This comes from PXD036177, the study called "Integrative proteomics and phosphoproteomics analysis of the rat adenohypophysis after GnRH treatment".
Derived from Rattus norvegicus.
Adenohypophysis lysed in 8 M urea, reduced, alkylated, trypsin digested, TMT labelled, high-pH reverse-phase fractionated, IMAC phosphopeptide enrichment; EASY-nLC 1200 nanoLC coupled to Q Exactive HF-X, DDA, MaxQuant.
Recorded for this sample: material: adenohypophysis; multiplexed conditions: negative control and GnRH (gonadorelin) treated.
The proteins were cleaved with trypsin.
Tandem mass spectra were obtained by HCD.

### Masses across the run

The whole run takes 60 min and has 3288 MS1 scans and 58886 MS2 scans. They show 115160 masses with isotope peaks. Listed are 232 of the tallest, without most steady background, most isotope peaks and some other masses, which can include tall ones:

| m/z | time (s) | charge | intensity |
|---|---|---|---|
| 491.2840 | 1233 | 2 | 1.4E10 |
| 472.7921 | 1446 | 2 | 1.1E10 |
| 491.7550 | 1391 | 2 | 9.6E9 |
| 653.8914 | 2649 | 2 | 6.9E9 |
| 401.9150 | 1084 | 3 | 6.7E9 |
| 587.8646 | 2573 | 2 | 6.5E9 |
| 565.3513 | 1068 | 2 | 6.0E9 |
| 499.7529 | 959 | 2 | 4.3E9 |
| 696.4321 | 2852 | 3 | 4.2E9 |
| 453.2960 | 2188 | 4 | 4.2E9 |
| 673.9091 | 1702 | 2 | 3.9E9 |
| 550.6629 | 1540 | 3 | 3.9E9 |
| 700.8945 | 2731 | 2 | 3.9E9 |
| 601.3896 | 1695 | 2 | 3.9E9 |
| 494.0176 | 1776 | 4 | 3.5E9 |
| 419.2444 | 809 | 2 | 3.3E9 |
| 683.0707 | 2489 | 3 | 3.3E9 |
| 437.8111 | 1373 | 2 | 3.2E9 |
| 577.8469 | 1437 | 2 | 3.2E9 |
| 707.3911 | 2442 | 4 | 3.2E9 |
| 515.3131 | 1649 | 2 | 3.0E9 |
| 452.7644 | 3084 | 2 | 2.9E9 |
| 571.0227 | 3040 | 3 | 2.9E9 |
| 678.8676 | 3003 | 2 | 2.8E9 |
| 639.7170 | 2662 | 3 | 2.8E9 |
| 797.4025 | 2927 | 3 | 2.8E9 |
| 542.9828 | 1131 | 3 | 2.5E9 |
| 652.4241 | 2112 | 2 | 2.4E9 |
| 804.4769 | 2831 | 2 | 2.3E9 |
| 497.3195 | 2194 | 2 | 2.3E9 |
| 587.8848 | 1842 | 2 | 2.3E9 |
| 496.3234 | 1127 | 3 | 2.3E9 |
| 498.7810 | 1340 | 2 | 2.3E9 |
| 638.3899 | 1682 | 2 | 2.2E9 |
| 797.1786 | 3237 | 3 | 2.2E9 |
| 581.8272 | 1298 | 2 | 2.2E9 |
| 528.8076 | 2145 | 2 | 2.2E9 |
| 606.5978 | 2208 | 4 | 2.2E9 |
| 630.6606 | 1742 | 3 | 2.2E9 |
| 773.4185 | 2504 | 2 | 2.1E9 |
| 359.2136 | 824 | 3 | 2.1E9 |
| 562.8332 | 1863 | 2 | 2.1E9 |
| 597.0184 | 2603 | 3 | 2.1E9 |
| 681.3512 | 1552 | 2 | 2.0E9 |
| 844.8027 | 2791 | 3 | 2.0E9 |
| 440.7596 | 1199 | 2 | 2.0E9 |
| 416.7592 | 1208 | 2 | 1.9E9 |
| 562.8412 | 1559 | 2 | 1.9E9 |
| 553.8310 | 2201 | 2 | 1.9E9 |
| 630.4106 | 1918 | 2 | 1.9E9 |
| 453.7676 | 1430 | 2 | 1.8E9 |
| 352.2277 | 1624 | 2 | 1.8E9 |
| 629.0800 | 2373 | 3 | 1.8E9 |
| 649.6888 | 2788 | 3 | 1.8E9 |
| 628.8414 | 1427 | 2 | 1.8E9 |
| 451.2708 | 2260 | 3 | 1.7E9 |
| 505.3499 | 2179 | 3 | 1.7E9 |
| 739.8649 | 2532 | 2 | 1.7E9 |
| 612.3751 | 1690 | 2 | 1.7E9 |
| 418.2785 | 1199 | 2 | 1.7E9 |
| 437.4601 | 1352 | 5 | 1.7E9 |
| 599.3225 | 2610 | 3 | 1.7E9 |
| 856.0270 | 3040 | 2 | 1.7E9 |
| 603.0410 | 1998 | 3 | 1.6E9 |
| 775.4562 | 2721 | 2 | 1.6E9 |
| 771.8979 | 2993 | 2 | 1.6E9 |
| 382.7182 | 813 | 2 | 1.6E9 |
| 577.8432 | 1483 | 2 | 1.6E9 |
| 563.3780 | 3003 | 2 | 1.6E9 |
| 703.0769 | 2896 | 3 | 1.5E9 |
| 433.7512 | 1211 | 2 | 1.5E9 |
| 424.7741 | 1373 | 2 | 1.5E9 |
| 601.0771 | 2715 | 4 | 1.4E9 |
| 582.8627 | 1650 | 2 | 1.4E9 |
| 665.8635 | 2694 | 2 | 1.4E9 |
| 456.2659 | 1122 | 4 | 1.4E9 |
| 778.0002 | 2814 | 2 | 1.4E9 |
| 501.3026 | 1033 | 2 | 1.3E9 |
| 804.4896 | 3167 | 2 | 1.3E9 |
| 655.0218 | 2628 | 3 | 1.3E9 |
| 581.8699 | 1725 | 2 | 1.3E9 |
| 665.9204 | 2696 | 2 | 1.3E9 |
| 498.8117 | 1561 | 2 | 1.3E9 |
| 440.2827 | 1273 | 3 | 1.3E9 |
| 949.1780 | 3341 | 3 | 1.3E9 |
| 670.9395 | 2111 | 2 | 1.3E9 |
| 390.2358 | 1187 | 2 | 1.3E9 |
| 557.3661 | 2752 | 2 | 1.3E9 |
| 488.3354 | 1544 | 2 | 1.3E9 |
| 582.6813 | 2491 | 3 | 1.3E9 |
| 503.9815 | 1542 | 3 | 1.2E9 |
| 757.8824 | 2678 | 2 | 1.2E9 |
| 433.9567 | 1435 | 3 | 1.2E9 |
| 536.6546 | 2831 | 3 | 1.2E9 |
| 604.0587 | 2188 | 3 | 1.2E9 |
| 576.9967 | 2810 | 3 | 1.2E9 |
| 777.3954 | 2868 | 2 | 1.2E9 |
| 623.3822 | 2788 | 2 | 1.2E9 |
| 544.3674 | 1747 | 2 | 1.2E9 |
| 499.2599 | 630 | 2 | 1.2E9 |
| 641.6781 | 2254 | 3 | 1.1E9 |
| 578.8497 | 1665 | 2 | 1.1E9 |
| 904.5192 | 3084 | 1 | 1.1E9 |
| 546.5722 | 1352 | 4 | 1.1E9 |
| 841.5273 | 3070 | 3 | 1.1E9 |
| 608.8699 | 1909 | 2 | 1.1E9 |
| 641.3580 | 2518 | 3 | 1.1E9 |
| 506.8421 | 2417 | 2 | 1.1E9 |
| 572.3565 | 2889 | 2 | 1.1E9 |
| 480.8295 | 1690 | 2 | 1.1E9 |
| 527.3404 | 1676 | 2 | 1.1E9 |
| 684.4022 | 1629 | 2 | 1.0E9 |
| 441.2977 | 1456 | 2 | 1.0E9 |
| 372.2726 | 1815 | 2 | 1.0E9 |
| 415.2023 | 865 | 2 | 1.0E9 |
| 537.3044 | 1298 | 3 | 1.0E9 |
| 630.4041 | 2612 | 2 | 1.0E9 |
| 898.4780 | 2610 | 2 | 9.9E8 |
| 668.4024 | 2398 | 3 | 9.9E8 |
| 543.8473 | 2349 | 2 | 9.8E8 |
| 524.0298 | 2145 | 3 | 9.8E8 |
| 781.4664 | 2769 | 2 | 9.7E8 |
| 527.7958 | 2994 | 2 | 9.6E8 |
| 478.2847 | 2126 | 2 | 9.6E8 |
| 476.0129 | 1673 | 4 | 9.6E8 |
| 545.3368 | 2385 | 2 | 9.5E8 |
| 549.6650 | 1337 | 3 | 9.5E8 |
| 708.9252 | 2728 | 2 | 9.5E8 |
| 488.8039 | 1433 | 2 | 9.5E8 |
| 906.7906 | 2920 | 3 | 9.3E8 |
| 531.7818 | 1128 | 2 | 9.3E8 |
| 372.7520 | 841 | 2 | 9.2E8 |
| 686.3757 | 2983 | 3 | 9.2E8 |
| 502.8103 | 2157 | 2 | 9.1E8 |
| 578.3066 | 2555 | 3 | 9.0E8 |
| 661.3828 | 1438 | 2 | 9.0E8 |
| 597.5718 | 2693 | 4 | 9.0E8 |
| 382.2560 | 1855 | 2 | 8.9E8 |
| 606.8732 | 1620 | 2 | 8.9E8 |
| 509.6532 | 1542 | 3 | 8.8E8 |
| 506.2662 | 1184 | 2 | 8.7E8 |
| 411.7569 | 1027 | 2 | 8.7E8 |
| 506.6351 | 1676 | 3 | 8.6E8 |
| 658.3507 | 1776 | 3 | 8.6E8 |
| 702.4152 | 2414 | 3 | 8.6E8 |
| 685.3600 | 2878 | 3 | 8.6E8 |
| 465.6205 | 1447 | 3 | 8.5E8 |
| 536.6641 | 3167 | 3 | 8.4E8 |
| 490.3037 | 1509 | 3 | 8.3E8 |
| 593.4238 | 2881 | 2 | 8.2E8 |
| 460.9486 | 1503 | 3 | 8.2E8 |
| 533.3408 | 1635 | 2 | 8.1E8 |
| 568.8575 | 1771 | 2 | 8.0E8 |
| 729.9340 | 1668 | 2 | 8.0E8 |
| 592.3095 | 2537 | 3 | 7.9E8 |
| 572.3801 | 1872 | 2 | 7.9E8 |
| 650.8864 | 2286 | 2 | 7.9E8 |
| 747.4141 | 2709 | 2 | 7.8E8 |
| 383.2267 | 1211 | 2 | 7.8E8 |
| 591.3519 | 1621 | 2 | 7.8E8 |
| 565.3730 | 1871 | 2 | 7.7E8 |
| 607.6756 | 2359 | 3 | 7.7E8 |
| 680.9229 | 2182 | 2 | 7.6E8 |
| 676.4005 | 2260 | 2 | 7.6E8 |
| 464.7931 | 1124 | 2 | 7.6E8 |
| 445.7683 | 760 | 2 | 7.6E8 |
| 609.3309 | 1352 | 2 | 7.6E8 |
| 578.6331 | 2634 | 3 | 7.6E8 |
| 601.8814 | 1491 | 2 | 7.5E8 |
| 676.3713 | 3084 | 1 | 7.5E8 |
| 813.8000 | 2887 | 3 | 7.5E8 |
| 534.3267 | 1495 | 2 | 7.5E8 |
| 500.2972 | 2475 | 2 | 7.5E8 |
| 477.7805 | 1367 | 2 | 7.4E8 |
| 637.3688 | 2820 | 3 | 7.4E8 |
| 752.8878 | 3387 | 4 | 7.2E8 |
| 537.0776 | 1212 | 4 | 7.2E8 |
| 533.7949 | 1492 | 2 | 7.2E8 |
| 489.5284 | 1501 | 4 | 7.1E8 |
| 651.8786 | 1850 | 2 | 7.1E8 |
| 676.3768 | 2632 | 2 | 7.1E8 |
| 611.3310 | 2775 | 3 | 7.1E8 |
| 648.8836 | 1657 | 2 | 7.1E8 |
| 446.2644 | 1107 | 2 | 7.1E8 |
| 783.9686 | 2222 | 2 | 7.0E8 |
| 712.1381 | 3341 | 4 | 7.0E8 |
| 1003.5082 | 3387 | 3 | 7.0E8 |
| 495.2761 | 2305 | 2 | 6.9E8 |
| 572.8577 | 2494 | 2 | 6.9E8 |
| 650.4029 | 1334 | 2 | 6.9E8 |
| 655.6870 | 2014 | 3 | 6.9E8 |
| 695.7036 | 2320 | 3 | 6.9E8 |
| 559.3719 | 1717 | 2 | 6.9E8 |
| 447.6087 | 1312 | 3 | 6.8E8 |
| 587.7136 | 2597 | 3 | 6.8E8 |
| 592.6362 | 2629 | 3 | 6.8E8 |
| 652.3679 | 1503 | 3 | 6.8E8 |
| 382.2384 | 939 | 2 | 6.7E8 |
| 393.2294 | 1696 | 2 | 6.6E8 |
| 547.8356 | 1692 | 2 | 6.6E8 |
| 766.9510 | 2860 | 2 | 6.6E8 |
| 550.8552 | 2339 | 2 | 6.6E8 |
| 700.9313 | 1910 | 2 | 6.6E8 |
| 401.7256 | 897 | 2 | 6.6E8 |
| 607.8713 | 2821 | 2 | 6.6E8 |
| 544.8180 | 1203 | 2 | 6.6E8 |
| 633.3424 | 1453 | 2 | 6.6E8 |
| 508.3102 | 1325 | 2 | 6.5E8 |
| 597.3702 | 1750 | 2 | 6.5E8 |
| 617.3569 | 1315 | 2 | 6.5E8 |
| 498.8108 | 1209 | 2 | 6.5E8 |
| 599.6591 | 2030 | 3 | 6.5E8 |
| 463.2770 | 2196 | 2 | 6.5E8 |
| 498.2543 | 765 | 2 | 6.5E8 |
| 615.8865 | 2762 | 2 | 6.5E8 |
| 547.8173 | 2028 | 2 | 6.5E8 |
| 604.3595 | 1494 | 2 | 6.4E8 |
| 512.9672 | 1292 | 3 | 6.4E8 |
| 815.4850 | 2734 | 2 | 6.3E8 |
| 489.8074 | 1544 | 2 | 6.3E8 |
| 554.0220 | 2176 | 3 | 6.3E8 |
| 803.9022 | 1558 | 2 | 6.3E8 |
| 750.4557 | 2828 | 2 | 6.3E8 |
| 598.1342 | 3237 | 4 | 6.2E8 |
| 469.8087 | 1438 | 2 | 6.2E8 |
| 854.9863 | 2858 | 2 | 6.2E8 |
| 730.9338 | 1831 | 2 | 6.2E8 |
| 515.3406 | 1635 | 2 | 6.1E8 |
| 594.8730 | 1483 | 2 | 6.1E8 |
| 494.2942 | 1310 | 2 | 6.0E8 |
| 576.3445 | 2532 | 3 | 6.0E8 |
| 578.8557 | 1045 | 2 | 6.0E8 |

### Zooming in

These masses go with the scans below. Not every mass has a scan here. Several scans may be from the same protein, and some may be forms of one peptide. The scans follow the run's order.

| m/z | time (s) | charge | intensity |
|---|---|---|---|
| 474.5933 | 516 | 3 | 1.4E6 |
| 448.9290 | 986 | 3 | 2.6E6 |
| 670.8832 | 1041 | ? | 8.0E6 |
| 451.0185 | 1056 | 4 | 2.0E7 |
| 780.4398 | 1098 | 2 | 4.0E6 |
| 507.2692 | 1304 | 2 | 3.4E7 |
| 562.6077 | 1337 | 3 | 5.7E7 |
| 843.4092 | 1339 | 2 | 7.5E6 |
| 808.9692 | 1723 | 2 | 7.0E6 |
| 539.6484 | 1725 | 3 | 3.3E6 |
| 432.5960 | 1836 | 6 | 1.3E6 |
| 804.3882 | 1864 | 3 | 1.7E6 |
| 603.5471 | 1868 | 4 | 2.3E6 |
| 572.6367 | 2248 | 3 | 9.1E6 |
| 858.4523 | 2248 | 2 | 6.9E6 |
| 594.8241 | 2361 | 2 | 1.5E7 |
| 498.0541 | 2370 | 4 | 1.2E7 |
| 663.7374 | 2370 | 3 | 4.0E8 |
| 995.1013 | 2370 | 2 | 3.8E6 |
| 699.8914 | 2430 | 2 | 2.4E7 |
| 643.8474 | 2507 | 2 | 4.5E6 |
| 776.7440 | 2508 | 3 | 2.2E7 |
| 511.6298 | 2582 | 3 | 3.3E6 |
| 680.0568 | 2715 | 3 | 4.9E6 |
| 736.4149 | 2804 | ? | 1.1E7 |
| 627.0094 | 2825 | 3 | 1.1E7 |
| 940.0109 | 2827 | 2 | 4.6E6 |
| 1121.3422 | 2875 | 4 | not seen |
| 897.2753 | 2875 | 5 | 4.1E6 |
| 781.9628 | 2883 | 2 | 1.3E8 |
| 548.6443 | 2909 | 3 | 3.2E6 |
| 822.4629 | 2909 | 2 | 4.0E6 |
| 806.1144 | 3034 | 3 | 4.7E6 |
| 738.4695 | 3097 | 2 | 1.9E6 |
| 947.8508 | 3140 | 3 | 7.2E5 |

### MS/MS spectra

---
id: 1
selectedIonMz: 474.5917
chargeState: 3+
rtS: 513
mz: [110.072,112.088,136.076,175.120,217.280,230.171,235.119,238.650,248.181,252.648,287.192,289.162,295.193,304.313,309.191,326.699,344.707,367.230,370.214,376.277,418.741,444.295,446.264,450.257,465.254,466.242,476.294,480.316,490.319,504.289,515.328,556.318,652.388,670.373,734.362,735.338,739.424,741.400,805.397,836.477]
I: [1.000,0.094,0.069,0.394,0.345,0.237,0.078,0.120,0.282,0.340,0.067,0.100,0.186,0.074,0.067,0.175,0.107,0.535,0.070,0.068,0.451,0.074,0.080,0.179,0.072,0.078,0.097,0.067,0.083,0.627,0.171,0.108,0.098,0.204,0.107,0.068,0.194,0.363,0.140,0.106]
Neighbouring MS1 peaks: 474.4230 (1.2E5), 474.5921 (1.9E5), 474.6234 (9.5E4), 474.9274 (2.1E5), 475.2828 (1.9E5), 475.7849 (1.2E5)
Hits:
#1 (tmt)-HHIANANLM(ox)R (confidence 90%)
Fragment assignments:
- 175.12: y1
- 734.36: y6
- 805.40: y7
- 367.23: b1
- 504.29: b2
- 252.65: b2(2+)
- 309.19: b3(2+)
- 344.71: b4(2+)
- 556.32: y5-CH4SO
- 741.40: y7-CH4SO
- 476.29: a2
- 110.07: immonium H
- 112.09: immonium R-NH3
- 230.17: whole tag

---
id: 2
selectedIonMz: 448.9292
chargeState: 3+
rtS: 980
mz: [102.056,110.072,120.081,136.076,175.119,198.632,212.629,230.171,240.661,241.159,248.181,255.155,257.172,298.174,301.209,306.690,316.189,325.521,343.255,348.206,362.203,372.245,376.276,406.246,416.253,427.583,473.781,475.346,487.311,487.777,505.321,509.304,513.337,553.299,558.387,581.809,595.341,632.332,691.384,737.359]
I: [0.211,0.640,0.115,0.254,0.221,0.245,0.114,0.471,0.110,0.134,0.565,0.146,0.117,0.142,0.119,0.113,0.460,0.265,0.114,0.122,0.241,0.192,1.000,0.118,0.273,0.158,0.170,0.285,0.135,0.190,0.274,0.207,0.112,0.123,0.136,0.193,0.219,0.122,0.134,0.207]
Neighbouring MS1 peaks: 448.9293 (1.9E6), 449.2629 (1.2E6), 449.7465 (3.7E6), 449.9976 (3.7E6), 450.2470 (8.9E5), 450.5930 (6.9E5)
Hits:
#1 (tmt)-LHDQM(ox)VK(tmt) (confidence 99%)
Fragment assignments:
- 376.28: y1
- 475.35: y2
- 343.26: b1
- 240.66: b2(2+)
- 595.34: b3
- 298.17: b3(2+)
- 362.20: b4(2+)
- 110.07: immonium H
- 230.17: whole tag

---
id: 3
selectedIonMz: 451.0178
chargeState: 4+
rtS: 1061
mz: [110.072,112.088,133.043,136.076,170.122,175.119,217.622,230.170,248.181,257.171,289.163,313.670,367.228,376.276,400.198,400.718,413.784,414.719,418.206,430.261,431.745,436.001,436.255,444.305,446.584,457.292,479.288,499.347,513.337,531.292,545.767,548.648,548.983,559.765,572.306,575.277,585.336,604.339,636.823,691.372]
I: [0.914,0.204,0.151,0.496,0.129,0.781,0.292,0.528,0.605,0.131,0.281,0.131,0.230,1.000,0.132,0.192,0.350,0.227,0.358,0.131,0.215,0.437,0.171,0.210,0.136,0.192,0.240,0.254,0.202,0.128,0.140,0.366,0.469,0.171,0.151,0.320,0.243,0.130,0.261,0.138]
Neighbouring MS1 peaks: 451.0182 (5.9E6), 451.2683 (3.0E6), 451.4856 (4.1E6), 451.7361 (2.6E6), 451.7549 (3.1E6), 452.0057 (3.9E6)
Hits:
#1 (tmt)-K(tmt)APAPFRPSSER (confidence 45%)
Fragment assignments:
- 175.12: y1
- 575.28: y5
- 572.31: y10(2+)
- 413.78: b4(2+)
- 112.09: immonium R-NH3
- 230.17: whole tag

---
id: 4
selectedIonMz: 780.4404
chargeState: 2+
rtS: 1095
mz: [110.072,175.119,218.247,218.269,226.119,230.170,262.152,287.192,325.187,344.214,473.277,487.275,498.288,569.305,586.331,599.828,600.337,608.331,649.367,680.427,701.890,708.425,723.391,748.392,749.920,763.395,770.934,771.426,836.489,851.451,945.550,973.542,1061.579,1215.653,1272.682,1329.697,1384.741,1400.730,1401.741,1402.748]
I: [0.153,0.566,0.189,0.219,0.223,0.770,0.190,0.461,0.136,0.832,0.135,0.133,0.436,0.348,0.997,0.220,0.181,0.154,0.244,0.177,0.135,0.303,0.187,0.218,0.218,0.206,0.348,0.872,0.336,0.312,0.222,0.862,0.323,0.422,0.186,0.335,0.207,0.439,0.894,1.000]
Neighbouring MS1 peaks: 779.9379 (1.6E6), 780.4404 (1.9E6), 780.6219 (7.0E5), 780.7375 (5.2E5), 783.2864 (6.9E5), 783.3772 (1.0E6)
Hits:
#1 (tmt)-GGPGPLAGHPQVSR at M+1 (confidence 99%)
Fragment assignments:
- 175.12: y1
- 262.15: y2
- 586.33: y5
- 723.39: y6
- 851.45: y8
- 1061.58: y10
- 1215.65: y12
- 608.33: y12(2+)
- 1272.68: y13
- 287.19: b1
- 344.21: b2
- 498.29: b4
- 708.43: b6
- 836.49: b8
- 973.54: b9
- 487.28: b9(2+)
- 599.83: b11(2+)
- 649.37: b12(2+)
- 569.31: y5-NH3
- 680.43: a6
- 945.55: a9
- 770.93: precursor-H2O(2+)
- 771.43: precursor-NH3(2+)
- 226.12: internal PQ
- 325.19: internal PQV
- 110.07: immonium H
- 230.17: whole tag

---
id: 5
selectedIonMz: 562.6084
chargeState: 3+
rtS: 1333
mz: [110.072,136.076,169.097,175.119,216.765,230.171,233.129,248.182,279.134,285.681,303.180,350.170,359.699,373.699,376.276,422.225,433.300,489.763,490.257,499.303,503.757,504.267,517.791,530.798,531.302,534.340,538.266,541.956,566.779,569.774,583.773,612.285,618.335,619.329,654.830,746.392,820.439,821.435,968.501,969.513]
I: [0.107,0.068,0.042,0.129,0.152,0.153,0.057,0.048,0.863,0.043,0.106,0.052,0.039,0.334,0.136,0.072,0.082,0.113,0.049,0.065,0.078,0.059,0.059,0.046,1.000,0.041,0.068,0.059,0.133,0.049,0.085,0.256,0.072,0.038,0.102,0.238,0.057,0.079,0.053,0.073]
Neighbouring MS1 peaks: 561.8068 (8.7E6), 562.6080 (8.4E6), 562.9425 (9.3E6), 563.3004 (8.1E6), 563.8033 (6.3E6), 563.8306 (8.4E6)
Hits:
#1 (tmt)-HHNQPYC(cam)GIAPY (confidence 99%)
Fragment assignments:
- 279.13: y2
- 350.17: y3
- 618.34: b3
- 746.39: b4
- 373.70: b4(2+)
- 422.23: b5(2+)
- 503.76: b6(2+)
- 583.77: b7(2+)
- 612.29: b8(2+)
- 169.10: internal AP
- 110.07: immonium H
- 136.08: immonium Y
- 230.17: whole tag

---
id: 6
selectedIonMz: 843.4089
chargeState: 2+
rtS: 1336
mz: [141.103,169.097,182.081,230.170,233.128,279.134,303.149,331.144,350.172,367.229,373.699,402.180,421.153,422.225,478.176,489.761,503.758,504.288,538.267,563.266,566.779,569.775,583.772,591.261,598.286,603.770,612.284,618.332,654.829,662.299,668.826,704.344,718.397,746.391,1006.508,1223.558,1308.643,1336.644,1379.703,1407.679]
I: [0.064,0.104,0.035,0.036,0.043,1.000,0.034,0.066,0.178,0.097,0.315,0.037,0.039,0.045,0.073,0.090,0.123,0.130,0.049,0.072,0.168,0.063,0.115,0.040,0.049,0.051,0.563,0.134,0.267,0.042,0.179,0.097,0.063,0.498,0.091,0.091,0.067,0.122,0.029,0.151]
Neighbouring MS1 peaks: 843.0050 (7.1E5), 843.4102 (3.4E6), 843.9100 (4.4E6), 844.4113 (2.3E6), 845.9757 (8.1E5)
Same neutral mass as scan 5, at another charge and at about the same time. Recurring here: that scan's b3, b4, b6(2+), b7(2+), b8(2+), y2 and y3.
Hits:
#1 (tmt)-HHNQPYC(cam)GIAPY (confidence 99%)
Fragment assignments:
- 182.08: y1
- 279.13: y2
- 350.17: y3
- 367.23: b1
- 504.29: b2
- 618.33: b3
- 746.39: b4
- 1006.51: b6
- 503.76: b6(2+)
- 583.77: b7(2+)
- 1223.56: b8
- 612.28: b8(2+)
- 1336.64: b9
- 668.83: b9(2+)
- 1407.68: b10
- 704.34: b10(2+)
- 603.77: b8-NH3(2+)
- 718.40: a4
- 1308.64: a9
- 141.10: internal AP-CO
- 169.10: internal AP
- 331.14: internal C(cam)GI
- 402.18: internal C(cam)GIA
- 421.15: internal PYC(cam)
- 478.18: internal PYC(cam)G
- 591.26: internal PYC(cam)GI
- 662.30: internal PYC(cam)GIA
- 230.17: whole tag

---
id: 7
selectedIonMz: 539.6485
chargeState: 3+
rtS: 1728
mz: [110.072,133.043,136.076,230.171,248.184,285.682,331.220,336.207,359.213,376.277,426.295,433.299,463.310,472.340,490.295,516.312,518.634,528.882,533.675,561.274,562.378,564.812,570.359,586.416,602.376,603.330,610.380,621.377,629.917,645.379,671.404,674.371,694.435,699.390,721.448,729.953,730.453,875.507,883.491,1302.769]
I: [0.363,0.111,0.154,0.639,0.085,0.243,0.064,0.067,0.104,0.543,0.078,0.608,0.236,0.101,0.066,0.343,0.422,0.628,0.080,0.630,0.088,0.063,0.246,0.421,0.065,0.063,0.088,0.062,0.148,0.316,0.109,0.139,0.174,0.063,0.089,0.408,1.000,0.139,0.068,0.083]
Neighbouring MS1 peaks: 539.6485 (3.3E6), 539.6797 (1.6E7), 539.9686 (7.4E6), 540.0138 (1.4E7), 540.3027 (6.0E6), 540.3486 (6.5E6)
Hits:
#1 (tmt)-LASSGPPSEVSK(tmt) (confidence 90%)
Fragment assignments:
- 376.28: y1
- 463.31: y2
- 562.38: y3
- 875.51: y6
- 645.38: b5
- 230.17: whole tag

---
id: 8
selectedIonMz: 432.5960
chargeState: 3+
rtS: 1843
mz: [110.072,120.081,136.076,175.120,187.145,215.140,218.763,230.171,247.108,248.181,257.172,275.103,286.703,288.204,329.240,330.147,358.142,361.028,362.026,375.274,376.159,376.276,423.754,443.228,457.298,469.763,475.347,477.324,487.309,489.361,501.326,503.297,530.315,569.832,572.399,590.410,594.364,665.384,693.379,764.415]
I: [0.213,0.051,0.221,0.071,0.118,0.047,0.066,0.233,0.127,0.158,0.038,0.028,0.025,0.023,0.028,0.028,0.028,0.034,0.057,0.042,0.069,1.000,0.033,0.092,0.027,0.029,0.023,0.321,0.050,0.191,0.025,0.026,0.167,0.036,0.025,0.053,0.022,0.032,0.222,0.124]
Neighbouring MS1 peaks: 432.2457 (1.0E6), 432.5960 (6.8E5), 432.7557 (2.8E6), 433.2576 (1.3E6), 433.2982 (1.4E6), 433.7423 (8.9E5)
Hits: not identified

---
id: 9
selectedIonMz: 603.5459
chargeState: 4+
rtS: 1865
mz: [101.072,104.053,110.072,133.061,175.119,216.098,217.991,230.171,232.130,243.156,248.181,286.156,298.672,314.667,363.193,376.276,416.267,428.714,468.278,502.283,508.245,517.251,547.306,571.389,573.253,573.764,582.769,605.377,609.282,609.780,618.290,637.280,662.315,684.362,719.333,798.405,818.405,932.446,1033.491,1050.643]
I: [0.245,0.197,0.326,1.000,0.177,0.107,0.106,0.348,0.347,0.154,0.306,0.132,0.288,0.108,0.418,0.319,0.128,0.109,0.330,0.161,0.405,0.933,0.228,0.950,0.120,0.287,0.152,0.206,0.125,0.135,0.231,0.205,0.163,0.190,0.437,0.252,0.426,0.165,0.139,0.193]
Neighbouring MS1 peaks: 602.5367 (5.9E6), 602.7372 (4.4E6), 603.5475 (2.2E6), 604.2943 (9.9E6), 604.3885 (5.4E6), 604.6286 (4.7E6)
Hits:
#1 (tmt)-THQEMC(cam)EQLNINHMIQR (confidence 99%)
Fragment assignments:
- 175.12: y1
- 416.27: y3
- 547.31: y4
- 684.36: y5
- 798.41: y6
- 468.28: b2
- 298.67: b3(2+)
- 363.19: b4(2+)
- 428.71: b5(2+)
- 573.25: b7(2+)
- 637.28: b8(2+)
- 101.07: immonium Q
- 104.05: immonium M
- 110.07: immonium H
- 230.17: whole tag
Probable co-eluting peptide: (tmt)-GSGAC(cam)GVNTMASSAVVN, charge 3, m/z 604.29; its peaks: y1 133.06, y2 232.13, b4 502.28, b5 662.32, b6 719.33, b7 818.41, b8 932.45, b9 1033.49

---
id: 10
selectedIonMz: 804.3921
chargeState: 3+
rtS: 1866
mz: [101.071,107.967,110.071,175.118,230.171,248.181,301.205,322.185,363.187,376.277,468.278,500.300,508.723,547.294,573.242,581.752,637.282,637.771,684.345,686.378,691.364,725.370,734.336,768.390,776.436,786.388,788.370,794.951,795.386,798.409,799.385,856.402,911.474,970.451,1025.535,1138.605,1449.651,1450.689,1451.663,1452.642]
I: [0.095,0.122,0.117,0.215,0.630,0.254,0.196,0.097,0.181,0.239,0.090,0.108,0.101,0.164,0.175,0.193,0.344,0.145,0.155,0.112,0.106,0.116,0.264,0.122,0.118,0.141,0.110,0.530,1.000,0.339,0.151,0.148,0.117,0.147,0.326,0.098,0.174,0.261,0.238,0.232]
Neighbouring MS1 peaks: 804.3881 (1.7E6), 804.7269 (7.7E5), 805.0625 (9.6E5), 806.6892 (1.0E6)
Same neutral mass as scan 9, in a different charge state and at about the same time. Recurring here: scan 9's b2, b4(2+), b7(2+), b8(2+), y1, y4, y5 and y6.
Hits:
#1 (tmt)-THQEMC(cam)EQLNINHMIQR (confidence 99%)
Fragment assignments:
- 175.12: y1
- 547.29: y4
- 684.35: y5
- 798.41: y6
- 911.47: y7
- 1025.54: y8
- 1138.61: y9
- 468.28: b2
- 725.37: b4
- 363.19: b4(2+)
- 856.40: b5
- 508.72: b6(2+)
- 573.24: b7(2+)
- 637.28: b8(2+)
- 101.07: immonium Q
- 110.07: immonium H

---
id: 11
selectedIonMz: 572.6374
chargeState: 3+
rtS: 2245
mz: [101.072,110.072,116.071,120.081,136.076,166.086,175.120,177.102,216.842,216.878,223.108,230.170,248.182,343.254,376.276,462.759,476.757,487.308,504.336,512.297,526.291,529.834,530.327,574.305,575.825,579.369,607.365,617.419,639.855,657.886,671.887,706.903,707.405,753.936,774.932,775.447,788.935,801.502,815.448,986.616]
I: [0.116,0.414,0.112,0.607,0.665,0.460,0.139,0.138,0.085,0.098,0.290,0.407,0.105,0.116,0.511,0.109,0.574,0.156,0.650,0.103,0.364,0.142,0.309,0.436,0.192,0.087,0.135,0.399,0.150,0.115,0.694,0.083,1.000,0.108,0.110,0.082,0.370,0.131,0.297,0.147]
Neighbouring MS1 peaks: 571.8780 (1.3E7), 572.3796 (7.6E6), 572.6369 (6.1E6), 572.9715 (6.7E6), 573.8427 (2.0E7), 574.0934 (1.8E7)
Hits:
#1 (tmt)-SEQLQHVVQSQGF (confidence 99%)
Fragment assignments:
- 166.09: y1
- 223.11: y2
- 574.31: b3
- 815.45: b5
- 476.76: b6(2+)
- 526.29: b7(2+)
- 575.83: b8(2+)
- 639.86: b9(2+)
- 101.07: immonium Q
- 110.07: immonium H
- 120.08: immonium F
- 230.17: whole tag

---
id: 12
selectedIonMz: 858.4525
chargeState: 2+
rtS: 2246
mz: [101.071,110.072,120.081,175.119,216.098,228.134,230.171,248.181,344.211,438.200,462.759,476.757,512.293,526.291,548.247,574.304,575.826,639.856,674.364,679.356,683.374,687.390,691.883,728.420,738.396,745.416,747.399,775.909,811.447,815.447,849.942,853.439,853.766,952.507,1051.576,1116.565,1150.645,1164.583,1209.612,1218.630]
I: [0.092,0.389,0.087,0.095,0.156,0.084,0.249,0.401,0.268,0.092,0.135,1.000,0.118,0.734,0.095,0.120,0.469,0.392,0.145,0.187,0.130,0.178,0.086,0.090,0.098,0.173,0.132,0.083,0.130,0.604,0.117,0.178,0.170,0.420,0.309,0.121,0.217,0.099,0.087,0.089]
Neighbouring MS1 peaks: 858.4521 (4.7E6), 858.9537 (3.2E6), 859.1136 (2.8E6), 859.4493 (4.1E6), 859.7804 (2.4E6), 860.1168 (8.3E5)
Same neutral mass as scan 11, in a different charge state and at about the same time. The peaks in common include that scan's b3, b5, b6(2+), b7(2+), b8(2+) and b9(2+).
Hits:
#1 (tmt)-SEQLQHVVQSQGF (confidence 99%)
Fragment assignments:
- 438.20: y4
- 574.30: b3
- 687.39: b4
- 815.45: b5
- 952.51: b6
- 476.76: b6(2+)
- 1051.58: b7
- 526.29: b7(2+)
- 1150.65: b8
- 575.83: b8(2+)
- 639.86: b9(2+)
- 683.37: b10(2+)
- 747.40: b11(2+)
- 775.91: b12(2+)
- 548.25: y5-H2O
- 674.36: b10-H2O(2+)
- 738.40: b11-H2O(2+)
- 849.94: precursor-NH3(2+)
- 216.10: internal QS
- 228.13: internal VQ
- 101.07: immonium Q
- 110.07: immonium H
- 120.08: immonium F
- 230.17: whole tag

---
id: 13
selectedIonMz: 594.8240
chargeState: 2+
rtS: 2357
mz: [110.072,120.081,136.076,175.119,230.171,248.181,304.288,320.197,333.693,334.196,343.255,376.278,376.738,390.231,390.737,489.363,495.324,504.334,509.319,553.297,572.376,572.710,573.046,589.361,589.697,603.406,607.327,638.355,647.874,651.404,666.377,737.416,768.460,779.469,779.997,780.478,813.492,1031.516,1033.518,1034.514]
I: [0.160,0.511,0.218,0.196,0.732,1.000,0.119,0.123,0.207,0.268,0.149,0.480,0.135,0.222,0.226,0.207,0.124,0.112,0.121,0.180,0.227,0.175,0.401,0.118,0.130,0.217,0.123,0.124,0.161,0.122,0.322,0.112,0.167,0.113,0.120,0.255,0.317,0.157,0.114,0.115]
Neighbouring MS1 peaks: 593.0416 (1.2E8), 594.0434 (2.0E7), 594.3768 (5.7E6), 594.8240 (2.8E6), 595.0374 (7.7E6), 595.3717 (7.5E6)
Hits:
#1 (tmt)-NFFVNYR (confidence 90%)
Fragment assignments:
- 175.12: y1
- 638.36: b3
- 737.42: b4
- 120.08: immonium F
- 136.08: immonium Y
- 230.17: whole tag

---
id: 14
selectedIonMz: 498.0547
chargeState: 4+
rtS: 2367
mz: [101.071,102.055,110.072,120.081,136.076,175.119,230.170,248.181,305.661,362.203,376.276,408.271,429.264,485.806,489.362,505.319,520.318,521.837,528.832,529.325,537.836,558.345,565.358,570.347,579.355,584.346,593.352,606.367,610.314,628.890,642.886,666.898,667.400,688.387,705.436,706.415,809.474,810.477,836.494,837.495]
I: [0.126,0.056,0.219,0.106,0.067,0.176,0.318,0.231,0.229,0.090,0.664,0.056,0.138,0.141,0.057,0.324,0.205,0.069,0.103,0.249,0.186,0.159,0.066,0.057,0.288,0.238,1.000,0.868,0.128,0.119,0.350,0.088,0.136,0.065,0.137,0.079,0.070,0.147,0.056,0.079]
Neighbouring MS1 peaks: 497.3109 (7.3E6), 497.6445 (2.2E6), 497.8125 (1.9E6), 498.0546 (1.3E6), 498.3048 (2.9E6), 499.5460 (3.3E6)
Hits:
#1 (tmt)-RQPVFISQVVTEK(tmt) (confidence 99%)
Fragment assignments:
- 376.28: y1
- 505.32: y2
- 606.37: y3
- 705.44: y4
- 429.26: b5(2+)
- 485.81: b6(2+)
- 529.33: b7(2+)
- 593.35: b8(2+)
- 642.89: b9(2+)
- 520.32: b7-H2O(2+)
- 584.35: b8-H2O(2+)
- 101.07: immonium Q
- 102.06: immonium E
- 120.08: immonium F
- 230.17: whole tag

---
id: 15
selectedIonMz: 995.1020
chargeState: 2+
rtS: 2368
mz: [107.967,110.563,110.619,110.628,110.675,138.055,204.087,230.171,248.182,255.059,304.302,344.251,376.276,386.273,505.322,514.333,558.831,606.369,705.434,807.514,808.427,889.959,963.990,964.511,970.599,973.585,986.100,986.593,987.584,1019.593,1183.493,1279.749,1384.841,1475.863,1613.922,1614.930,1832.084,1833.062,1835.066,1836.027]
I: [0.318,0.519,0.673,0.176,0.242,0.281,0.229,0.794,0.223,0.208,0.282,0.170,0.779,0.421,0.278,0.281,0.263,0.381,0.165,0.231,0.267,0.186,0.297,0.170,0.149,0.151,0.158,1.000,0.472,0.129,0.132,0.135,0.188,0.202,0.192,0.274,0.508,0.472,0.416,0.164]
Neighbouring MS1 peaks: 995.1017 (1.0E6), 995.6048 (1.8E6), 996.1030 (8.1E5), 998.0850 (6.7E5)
The same neutral mass as scan 14, in a different charge state and at about the same time. Shared peaks include that scan's y1, y2, y3 and y4.
Hits:
#1 (tmt)-RQPVFISQVVTEK(tmt) (confidence 99%)
Fragment assignments:
- 376.28: y1
- 505.32: y2
- 606.37: y3
- 705.43: y4
- 1019.59: y7
- 1279.75: y9
- 1475.86: y11
- 386.27: b1
- 514.33: b2
- 970.60: b6
- 1613.92: b12
- 986.10: precursor-H2O(2+)
- 986.59: precursor-NH3(2+)
- 230.17: whole tag
- 1614.93: b12 isotope

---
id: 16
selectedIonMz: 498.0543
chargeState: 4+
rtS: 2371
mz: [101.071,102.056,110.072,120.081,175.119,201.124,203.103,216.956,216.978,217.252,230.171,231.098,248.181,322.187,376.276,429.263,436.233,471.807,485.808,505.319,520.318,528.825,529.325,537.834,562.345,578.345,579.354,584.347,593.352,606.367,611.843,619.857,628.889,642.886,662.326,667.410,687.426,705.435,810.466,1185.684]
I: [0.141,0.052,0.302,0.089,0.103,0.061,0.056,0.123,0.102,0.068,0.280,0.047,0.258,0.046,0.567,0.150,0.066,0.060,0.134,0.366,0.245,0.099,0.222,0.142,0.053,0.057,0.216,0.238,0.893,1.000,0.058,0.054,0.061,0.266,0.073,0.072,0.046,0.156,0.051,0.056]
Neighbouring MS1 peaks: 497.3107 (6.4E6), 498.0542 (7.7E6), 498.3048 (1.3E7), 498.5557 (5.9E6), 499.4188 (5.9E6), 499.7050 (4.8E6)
The same neutral mass as scan 15, at another charge and at about the same time. Recurring here: that scan's y1, y2, y3 and y4.
Hits:
#1 (tmt)-RQPVFISQVVTEK(tmt) (confidence 99%)
Fragment assignments:
- 376.28: y1
- 505.32: y2
- 606.37: y3
- 705.44: y4
- 429.26: b5(2+)
- 485.81: b6(2+)
- 529.33: b7(2+)
- 593.35: b8(2+)
- 642.89: b9(2+)
- 687.43: y4-H2O
- 520.32: b7-H2O(2+)
- 584.35: b8-H2O(2+)
- 201.12: internal IS
- 203.10: internal TE-CO
- 231.10: internal TE
- 101.07: immonium Q
- 102.06: immonium E
- 120.08: immonium F
- 230.17: whole tag

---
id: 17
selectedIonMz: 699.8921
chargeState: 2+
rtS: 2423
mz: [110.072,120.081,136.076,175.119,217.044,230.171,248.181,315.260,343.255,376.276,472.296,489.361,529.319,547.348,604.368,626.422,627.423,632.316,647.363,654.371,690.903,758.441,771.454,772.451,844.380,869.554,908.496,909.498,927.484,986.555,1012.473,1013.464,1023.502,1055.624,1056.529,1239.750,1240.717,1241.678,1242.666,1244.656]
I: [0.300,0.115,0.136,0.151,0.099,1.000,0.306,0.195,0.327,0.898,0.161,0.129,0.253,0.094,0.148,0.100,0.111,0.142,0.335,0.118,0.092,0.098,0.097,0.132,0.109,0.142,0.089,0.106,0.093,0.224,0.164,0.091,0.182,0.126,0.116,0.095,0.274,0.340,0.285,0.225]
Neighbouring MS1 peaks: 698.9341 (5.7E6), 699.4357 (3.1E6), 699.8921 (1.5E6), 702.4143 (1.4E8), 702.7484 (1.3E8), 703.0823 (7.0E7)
Hits:
#1 (tmt)-LEC(cam)LYDK(tmt) (confidence 99%)
Fragment assignments:
- 376.28: y1
- 654.37: y3
- 927.48: y5
- 1056.53: y6
- 343.26: b1
- 472.30: b2
- 1023.50: b6
- 315.26: a1
- 136.08: immonium Y
- 230.17: whole tag

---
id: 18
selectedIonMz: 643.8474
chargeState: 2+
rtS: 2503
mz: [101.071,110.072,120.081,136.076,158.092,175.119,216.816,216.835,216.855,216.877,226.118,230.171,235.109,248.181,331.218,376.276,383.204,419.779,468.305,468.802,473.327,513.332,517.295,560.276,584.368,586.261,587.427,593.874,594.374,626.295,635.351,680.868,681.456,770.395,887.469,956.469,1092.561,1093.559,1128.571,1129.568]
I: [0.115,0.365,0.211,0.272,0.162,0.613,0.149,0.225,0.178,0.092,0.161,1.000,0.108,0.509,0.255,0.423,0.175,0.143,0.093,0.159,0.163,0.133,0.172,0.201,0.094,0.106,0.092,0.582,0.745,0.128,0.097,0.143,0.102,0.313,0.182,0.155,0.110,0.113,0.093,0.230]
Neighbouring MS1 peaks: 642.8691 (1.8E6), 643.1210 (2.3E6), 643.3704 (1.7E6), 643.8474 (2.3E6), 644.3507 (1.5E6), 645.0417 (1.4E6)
Hits:
#1 (tmt)-TWPWSPQR (confidence 98%)
Fragment assignments:
- 175.12: y1
- 770.40: y6
- 956.47: y7
- 331.22: b1
- 517.30: b2
- 887.47: b5
- 158.09: y1-NH3
- 383.20: y3-NH3
- 101.07: immonium Q
- 230.17: whole tag

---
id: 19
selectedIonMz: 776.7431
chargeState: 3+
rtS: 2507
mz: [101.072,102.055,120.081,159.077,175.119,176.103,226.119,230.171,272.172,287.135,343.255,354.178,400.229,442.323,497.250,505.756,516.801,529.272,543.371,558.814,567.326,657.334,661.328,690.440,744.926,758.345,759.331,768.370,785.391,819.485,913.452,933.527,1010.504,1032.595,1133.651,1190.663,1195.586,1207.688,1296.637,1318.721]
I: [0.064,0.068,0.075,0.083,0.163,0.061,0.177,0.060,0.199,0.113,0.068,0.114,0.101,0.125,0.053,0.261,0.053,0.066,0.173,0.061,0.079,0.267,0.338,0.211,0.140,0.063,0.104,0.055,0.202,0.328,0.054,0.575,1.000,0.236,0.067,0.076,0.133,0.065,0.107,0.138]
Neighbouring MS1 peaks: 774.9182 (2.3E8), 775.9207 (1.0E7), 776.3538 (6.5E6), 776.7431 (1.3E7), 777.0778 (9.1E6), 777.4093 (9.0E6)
Hits:
#1 (tmt)-LVTFENVTGQPQQGAEQPR (confidence 99%)
Fragment assignments:
- 175.12: y1
- 272.17: y2
- 400.23: y3
- 529.27: y4
- 657.33: y6
- 785.39: y7
- 913.45: y8
- 1010.50: y9
- 505.76: y9(2+)
- 1195.59: y11
- 1296.64: y12
- 343.26: b1
- 442.32: b2
- 543.37: b3
- 690.44: b4
- 819.49: b5
- 933.53: b6
- 1032.60: b7
- 1133.65: b8
- 1190.66: b9
- 1318.72: b10
- 768.37: y7-NH3
- 159.08: internal TG
- 226.12: internal QP
- 287.14: internal TGQ
- 354.18: internal QPQ
- 101.07: immonium Q
- 102.06: immonium E
- 120.08: immonium F
- 230.17: whole tag

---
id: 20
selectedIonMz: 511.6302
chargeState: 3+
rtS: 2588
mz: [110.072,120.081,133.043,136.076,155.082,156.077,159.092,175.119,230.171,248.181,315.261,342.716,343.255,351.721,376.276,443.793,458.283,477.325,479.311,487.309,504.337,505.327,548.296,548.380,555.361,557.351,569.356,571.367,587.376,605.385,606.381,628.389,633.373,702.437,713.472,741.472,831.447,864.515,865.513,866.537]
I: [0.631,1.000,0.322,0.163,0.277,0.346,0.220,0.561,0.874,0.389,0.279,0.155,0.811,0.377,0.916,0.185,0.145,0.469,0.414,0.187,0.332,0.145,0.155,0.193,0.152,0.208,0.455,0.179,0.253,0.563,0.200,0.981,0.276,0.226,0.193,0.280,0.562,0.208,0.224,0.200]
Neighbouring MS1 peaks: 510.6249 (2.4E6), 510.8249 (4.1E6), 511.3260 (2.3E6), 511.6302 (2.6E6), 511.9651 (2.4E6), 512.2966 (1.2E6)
Hits:
#1 (tmt)-IPEFDPGATK(tmt) (confidence 99%)
Fragment assignments:
- 376.28: y1
- 477.33: y2
- 605.39: y4
- 702.44: y5
- 351.72: y5(2+)
- 343.26: b1
- 569.36: b3
- 831.45: b5
- 587.38: y4-H2O
- 342.72: y5-H2O(2+)
- 315.26: a1
- 155.08: internal PG
- 120.08: immonium F
- 230.17: whole tag

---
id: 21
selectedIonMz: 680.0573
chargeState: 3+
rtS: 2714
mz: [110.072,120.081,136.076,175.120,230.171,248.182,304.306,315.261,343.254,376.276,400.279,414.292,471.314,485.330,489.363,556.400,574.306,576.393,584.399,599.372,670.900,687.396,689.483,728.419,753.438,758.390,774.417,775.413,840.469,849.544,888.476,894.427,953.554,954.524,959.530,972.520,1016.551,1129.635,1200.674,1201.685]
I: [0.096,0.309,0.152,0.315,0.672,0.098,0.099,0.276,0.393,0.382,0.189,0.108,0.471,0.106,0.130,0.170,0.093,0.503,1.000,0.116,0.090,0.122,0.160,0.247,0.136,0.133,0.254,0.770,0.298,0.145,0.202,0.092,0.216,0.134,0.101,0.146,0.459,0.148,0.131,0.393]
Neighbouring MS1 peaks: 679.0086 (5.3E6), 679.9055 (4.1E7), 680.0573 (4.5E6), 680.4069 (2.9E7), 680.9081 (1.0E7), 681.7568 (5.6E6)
Hits:
#1 (tmt)-DQTLSPTIISGLHSIAR (confidence 99%)
Fragment assignments:
- 175.12: y1
- 753.44: y7
- 840.47: y8
- 953.55: y9
- 574.31: b3
- 687.40: b4
- 774.42: b5
- 972.52: b7
- 110.07: immonium H
- 230.17: whole tag

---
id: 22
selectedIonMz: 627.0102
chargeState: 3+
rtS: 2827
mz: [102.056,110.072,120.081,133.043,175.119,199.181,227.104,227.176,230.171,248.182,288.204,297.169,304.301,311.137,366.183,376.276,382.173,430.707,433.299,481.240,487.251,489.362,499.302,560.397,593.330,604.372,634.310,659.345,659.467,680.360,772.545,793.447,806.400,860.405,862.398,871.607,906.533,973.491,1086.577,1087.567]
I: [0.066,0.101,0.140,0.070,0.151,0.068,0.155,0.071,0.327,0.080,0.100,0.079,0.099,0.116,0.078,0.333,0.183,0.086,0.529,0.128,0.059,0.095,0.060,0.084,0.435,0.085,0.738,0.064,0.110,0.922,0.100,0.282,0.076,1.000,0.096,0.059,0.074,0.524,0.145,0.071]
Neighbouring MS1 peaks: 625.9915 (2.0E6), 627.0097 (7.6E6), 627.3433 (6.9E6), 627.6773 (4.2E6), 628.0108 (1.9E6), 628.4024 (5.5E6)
Hits:
#1 (tmt)-SMADPELLLSC(cam)GK(tmt) (confidence 99%)
Fragment assignments:
- 376.28: y1
- 433.30: y2
- 593.33: y3
- 297.17: y3(2+)
- 680.36: y4
- 793.45: y5
- 906.53: y6
- 634.31: b4
- 860.41: b6
- 973.49: b7
- 1086.58: b8
- 199.18: internal LL-CO
- 227.10: internal PE
- 227.18: internal LL
- 102.06: immonium E
- 133.04: immonium C(cam)
- 230.17: whole tag

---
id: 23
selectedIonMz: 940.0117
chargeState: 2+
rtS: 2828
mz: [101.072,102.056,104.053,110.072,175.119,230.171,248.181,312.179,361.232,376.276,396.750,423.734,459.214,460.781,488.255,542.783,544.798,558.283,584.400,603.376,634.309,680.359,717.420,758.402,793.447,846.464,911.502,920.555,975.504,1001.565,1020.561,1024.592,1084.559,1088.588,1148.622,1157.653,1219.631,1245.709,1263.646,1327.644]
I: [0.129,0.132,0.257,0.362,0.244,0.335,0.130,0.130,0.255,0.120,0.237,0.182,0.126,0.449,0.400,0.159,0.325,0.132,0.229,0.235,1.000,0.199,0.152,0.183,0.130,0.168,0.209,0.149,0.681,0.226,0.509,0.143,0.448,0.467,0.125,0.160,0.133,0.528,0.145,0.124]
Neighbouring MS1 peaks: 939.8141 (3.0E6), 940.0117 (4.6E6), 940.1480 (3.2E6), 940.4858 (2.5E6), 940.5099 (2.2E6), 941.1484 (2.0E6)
Same neutral mass as scan 22, at another charge and at about the same time. The peaks in common include scan 22's b4, y1, y4 and y5.
Hits:
#1 (tmt)-SMADPELLLSC(cam)GK(tmt) (confidence 55%)
Fragment assignments:
- 376.28: y1
- 680.36: y4
- 793.45: y5
- 1245.71: y9
- 634.31: b4
- 102.06: immonium E
- 104.05: immonium M
- 230.17: whole tag

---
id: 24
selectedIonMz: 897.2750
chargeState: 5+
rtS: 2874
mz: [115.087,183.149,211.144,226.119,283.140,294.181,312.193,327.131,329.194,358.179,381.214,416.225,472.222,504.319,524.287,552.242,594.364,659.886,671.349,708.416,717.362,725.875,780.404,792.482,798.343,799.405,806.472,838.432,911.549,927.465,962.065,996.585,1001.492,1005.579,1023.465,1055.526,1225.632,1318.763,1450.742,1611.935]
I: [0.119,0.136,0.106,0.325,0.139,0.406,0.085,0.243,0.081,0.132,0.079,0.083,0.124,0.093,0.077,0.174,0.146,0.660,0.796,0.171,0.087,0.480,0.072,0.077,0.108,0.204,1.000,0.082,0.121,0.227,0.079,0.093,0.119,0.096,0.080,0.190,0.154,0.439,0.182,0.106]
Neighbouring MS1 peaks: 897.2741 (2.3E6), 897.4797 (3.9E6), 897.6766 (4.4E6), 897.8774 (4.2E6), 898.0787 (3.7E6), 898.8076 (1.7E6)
Hits:
#1 (tmt)-K(tmt)LPENFMPPVPITSPIM(ox)NPGGDPQPQGLQQQPSASGPR (confidence 90%)
Fragment assignments:
- 329.19: y3
- 416.23: y4
- 671.35: y7
- 799.41: y8
- 927.47: y9
- 1055.53: y10
- 1225.63: y12
- 1450.74: y14
- 725.88: y14(2+)
- 838.43: y16(2+)
- 1001.49: y20(2+)
- 594.36: b6(2+)
- 1318.76: b7
- 659.89: b7(2+)
- 708.42: b8(2+)
- 1611.94: b10
- 806.47: b10(2+)
- 911.55: b12(2+)
- 962.07: b13(2+)
- 1005.58: b14(2+)
- 717.36: y14-NH3(2+)
- 996.59: b14-H2O(2+)
- 183.15: internal LP-CO
- 211.14: internal LP
- 226.12: internal PQ
- 283.14: internal PQG
- 294.18: internal PPV
- 312.19: internal PIT
- 327.13: internal PGGD
- 358.18: internal PIM(ox)
- 472.22: internal PIM(ox)N
- 504.32: internal PPVPI
- 524.29: internal PQGLQ
- 552.24: internal PGGDPQ

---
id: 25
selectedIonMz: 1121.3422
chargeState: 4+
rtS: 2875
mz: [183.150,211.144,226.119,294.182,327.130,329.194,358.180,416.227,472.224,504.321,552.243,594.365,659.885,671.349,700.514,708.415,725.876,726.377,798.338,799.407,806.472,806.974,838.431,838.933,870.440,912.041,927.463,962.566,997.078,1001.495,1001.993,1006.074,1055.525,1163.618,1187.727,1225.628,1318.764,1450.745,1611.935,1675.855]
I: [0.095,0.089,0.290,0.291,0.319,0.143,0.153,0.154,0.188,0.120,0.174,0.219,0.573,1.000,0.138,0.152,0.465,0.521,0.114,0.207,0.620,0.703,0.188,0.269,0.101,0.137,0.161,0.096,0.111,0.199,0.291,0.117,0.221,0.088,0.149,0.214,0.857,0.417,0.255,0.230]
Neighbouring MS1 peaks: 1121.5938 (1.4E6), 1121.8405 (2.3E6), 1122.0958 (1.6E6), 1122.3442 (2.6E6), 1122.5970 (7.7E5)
The same neutral mass as scan 24, at another charge and at about the same time. Shared peaks include scan 24's y8, y9, y10, y12, y14, y14(2+), y16(2+) and y20(2+).
Hits:
#1 (tmt)-K(tmt)LPENFMPPVPITSPIM(ox)NPGGDPQPQGLQQQPSASGPR (confidence 90%)
Fragment assignments:
- 329.19: y3
- 416.23: y4
- 671.35: y7
- 799.41: y8
- 927.46: y9
- 1055.53: y10
- 1225.63: y12
- 1450.75: y14
- 725.88: y14(2+)
- 1675.86: y16
- 838.43: y16(2+)
- 1001.50: y20(2+)
- 700.51: b2
- 1187.73: b6
- 594.37: b6(2+)
- 1318.76: b7
- 659.89: b7(2+)
- 708.42: b8(2+)
- 1611.94: b10
- 806.47: b10(2+)
- 183.15: internal LP-CO
- 211.14: internal LP
- 226.12: internal PQ
- 294.18: internal PPV
- 327.13: internal PGGD
- 358.18: internal PIM(ox)
- 472.22: internal PIM(ox)N
- 504.32: internal PPVPI
- 552.24: internal PGGDPQ
- 726.38: y14(2+) isotope
- 806.97: b10(2+) isotope
- 838.93: y16(2+) isotope
- 1001.99: y20(2+) isotope

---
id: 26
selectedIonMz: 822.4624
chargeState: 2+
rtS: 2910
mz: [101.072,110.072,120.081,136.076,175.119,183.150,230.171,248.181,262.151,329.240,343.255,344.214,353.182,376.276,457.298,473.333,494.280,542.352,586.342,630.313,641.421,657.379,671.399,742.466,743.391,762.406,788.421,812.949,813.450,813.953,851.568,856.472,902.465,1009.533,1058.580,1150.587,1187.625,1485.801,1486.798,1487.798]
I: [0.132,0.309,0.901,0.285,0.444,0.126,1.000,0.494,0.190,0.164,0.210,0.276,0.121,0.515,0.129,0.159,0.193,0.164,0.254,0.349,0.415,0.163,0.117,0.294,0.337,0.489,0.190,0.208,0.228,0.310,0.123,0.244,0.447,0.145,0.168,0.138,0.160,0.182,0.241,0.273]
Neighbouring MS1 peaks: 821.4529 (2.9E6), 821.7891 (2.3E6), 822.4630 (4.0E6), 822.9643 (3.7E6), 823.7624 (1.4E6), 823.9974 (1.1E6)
Hits:
#1 (tmt)-NLEAMNPPLFLR (confidence 99%)
Fragment assignments:
- 175.12: y1
- 742.47: y6
- 494.28: y8(2+)
- 1058.58: y9
- 1187.63: y10
- 344.21: b1
- 457.30: b2
- 586.34: b3
- 657.38: b4
- 788.42: b5
- 902.47: b6
- 813.95: precursor-NH3(2+)
- 120.08: immonium F
- 230.17: whole tag

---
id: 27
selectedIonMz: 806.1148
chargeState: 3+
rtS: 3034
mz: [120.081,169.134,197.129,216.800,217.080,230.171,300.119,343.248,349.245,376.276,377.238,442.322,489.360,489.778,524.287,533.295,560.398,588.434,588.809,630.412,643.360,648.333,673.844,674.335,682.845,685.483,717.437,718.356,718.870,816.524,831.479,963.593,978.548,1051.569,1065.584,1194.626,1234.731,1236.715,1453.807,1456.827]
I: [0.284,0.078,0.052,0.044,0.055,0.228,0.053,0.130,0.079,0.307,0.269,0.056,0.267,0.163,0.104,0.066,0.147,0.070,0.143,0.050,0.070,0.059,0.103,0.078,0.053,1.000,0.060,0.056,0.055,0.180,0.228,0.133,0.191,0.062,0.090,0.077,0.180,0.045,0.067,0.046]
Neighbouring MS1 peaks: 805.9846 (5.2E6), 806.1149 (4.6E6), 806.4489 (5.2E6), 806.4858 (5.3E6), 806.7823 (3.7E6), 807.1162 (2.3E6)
Hits:
#1 (tmt)-IVSTSNFSETSAFMPVLK(tmt) (confidence 99%)
Fragment assignments:
- 376.28: y1
- 489.36: y2
- 588.43: y3
- 685.48: y4
- 816.52: y5
- 963.59: y6
- 442.32: b2
- 717.44: b5
- 831.48: b6
- 978.55: b7
- 1065.58: b8
- 1194.63: b9
- 169.13: internal PV-CO
- 197.13: internal PV
- 120.08: immonium F
- 230.17: whole tag

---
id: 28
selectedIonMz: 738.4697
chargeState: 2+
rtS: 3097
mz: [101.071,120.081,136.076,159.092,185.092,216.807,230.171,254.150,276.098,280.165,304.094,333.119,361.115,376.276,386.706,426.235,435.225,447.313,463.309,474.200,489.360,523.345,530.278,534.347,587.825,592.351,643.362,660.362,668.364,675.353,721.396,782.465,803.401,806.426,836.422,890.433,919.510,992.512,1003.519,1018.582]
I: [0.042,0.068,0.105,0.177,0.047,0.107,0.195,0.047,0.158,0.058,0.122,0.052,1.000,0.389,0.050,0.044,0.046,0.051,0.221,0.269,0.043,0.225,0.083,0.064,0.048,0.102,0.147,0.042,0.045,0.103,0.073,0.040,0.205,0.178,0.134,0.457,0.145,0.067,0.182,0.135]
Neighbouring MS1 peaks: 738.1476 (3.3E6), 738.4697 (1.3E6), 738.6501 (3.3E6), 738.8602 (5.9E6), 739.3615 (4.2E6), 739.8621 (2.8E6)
Hits:
#1 (tmt)-AVTILEMIK(tmt) (confidence 90%)
Fragment assignments:
- 376.28: y1
- 489.36: y2
- 230.17: whole tag

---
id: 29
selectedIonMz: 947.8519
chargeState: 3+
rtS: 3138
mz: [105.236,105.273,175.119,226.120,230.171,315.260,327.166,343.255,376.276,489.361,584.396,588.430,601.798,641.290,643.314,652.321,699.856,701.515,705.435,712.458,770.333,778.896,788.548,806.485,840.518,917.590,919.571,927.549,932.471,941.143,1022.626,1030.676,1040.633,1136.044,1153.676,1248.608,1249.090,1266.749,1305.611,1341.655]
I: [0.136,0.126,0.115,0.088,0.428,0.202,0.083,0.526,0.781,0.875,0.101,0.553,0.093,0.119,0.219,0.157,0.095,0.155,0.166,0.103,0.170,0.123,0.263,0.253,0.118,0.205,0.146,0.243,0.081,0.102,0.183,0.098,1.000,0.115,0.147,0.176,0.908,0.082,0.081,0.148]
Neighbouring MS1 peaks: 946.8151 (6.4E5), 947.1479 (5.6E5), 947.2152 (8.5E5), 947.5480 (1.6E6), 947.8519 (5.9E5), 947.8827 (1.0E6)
Hits:
#1 (tmt)-FHNIMSNETIGTLSFLTSEIK(tmt) at M+1 (confidence 90%)
Fragment assignments:
- 376.28: y1
- 489.36: y2
- 705.44: y4
- 806.49: y5
- 919.57: y6
- 1153.68: y8
- 1266.75: y9
- 601.80: b8(2+)
- 652.32: b9(2+)
- 643.31: b9-H2O(2+)
- 699.86: b10-H2O(2+)
- 778.90: b12-H2O(2+)
- 230.17: whole tag

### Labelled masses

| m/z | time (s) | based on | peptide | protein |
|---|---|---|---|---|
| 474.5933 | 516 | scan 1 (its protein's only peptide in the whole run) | (tmt)-HHIANANLM(ox)R | Dhps (rests on one peptide) |
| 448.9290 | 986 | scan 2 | (tmt)-LHDQM(ox)VK(tmt) | Ube4a |
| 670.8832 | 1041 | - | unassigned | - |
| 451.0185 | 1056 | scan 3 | (tmt)-K(tmt)APAPFRPSSER (only a guess) | Tnks1bp1, if the peptide is right |
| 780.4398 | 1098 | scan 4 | (tmt)-GGPGPLAGHPQVSR at M+1 | Sec31a |
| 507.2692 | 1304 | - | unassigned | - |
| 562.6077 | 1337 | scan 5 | (tmt)-HHNQPYC(cam)GIAPY | Snrnp70 |
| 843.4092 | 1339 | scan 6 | (tmt)-HHNQPYC(cam)GIAPY | Snrnp70 |
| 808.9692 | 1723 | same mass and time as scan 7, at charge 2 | (tmt)-LASSGPPSEVSK(tmt) | Tnks1bp1 |
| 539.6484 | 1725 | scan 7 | (tmt)-LASSGPPSEVSK(tmt) | Tnks1bp1 |
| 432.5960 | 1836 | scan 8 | unassigned | - |
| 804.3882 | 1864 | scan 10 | (tmt)-THQEMC(cam)EQLNINHMIQR | Ube4a |
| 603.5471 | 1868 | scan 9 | (tmt)-THQEMC(cam)EQLNINHMIQR | Ube4a |
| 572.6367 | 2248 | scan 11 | (tmt)-SEQLQHVVQSQGF | Sec31a |
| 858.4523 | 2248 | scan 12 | (tmt)-SEQLQHVVQSQGF | Sec31a |
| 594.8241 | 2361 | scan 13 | (tmt)-NFFVNYR | Rcor3 |
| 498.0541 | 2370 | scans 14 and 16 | (tmt)-RQPVFISQVVTEK(tmt) | Sec31a |
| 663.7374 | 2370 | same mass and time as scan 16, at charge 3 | (tmt)-RQPVFISQVVTEK(tmt) | Sec31a |
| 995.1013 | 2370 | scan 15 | (tmt)-RQPVFISQVVTEK(tmt) | Sec31a |
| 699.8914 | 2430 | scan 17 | (tmt)-LEC(cam)LYDK(tmt) | Sec31a |
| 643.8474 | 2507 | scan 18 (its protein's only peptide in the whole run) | (tmt)-TWPWSPQR | Ctso (rests on one peptide) |
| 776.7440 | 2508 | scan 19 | (tmt)-LVTFENVTGQPQQGAEQPR | Sec31a |
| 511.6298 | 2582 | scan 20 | (tmt)-IPEFDPGATK(tmt) | Rcor3 |
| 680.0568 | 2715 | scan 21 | (tmt)-DQTLSPTIISGLHSIAR | Sec31a |
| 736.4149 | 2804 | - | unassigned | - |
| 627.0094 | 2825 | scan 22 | (tmt)-SMADPELLLSC(cam)GK(tmt) | Sec31a |
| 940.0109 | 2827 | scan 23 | (tmt)-SMADPELLLSC(cam)GK(tmt) (uncertain) | Sec31a, if the peptide is right |
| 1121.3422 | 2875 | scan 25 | (tmt)-K(tmt)LPENFMPPVPITSPIM(ox)NPGGDPQPQGLQQQPSASGPR | Sec31a |
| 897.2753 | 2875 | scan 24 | (tmt)-K(tmt)LPENFMPPVPITSPIM(ox)NPGGDPQPQGLQQQPSASGPR | Sec31a |
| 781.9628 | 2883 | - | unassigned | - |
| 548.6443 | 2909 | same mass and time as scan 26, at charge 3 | (tmt)-NLEAMNPPLFLR | Ube4a |
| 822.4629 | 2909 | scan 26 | (tmt)-NLEAMNPPLFLR | Ube4a |
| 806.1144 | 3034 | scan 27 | (tmt)-IVSTSNFSETSAFMPVLK(tmt) | Sec31a |
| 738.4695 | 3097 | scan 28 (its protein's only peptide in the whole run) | (tmt)-AVTILEMIK(tmt) | Epc1 (rests on one peptide) |
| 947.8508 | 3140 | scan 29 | (tmt)-FHNIMSNETIGTLSFLTSEIK(tmt) at M+1 | Ube4a |

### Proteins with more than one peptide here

- Scans 2, 9, 10, 26 and 29: 4 peptides of Ubiquitin conjugation factor E4 A (Ube4a, Q6P7A2). These scans cover residues 74-90, 525-531, 775-786 and 845-865 of its 1066 residues.
- Scans 4, 11, 12, 14, 15, 16, 17, 19, 21, 22, 24, 25 and 27: 9 peptides of Protein transport protein Sec31A (Sec31a, Q9Z2Q1). These scans cover residues 269-281, 404-435, 441-453, 812-825, 1038-1075, 1179-1185, 1188-1204 and 1221-1238 of its 1249 residues. Scan 23 may belong here too.
- Scans 13 and 20: 2 peptides of Rcor3 protein (Rcor3, B5DFE7). These scans cover residues 67-76 and 382-388 of its 551 residues.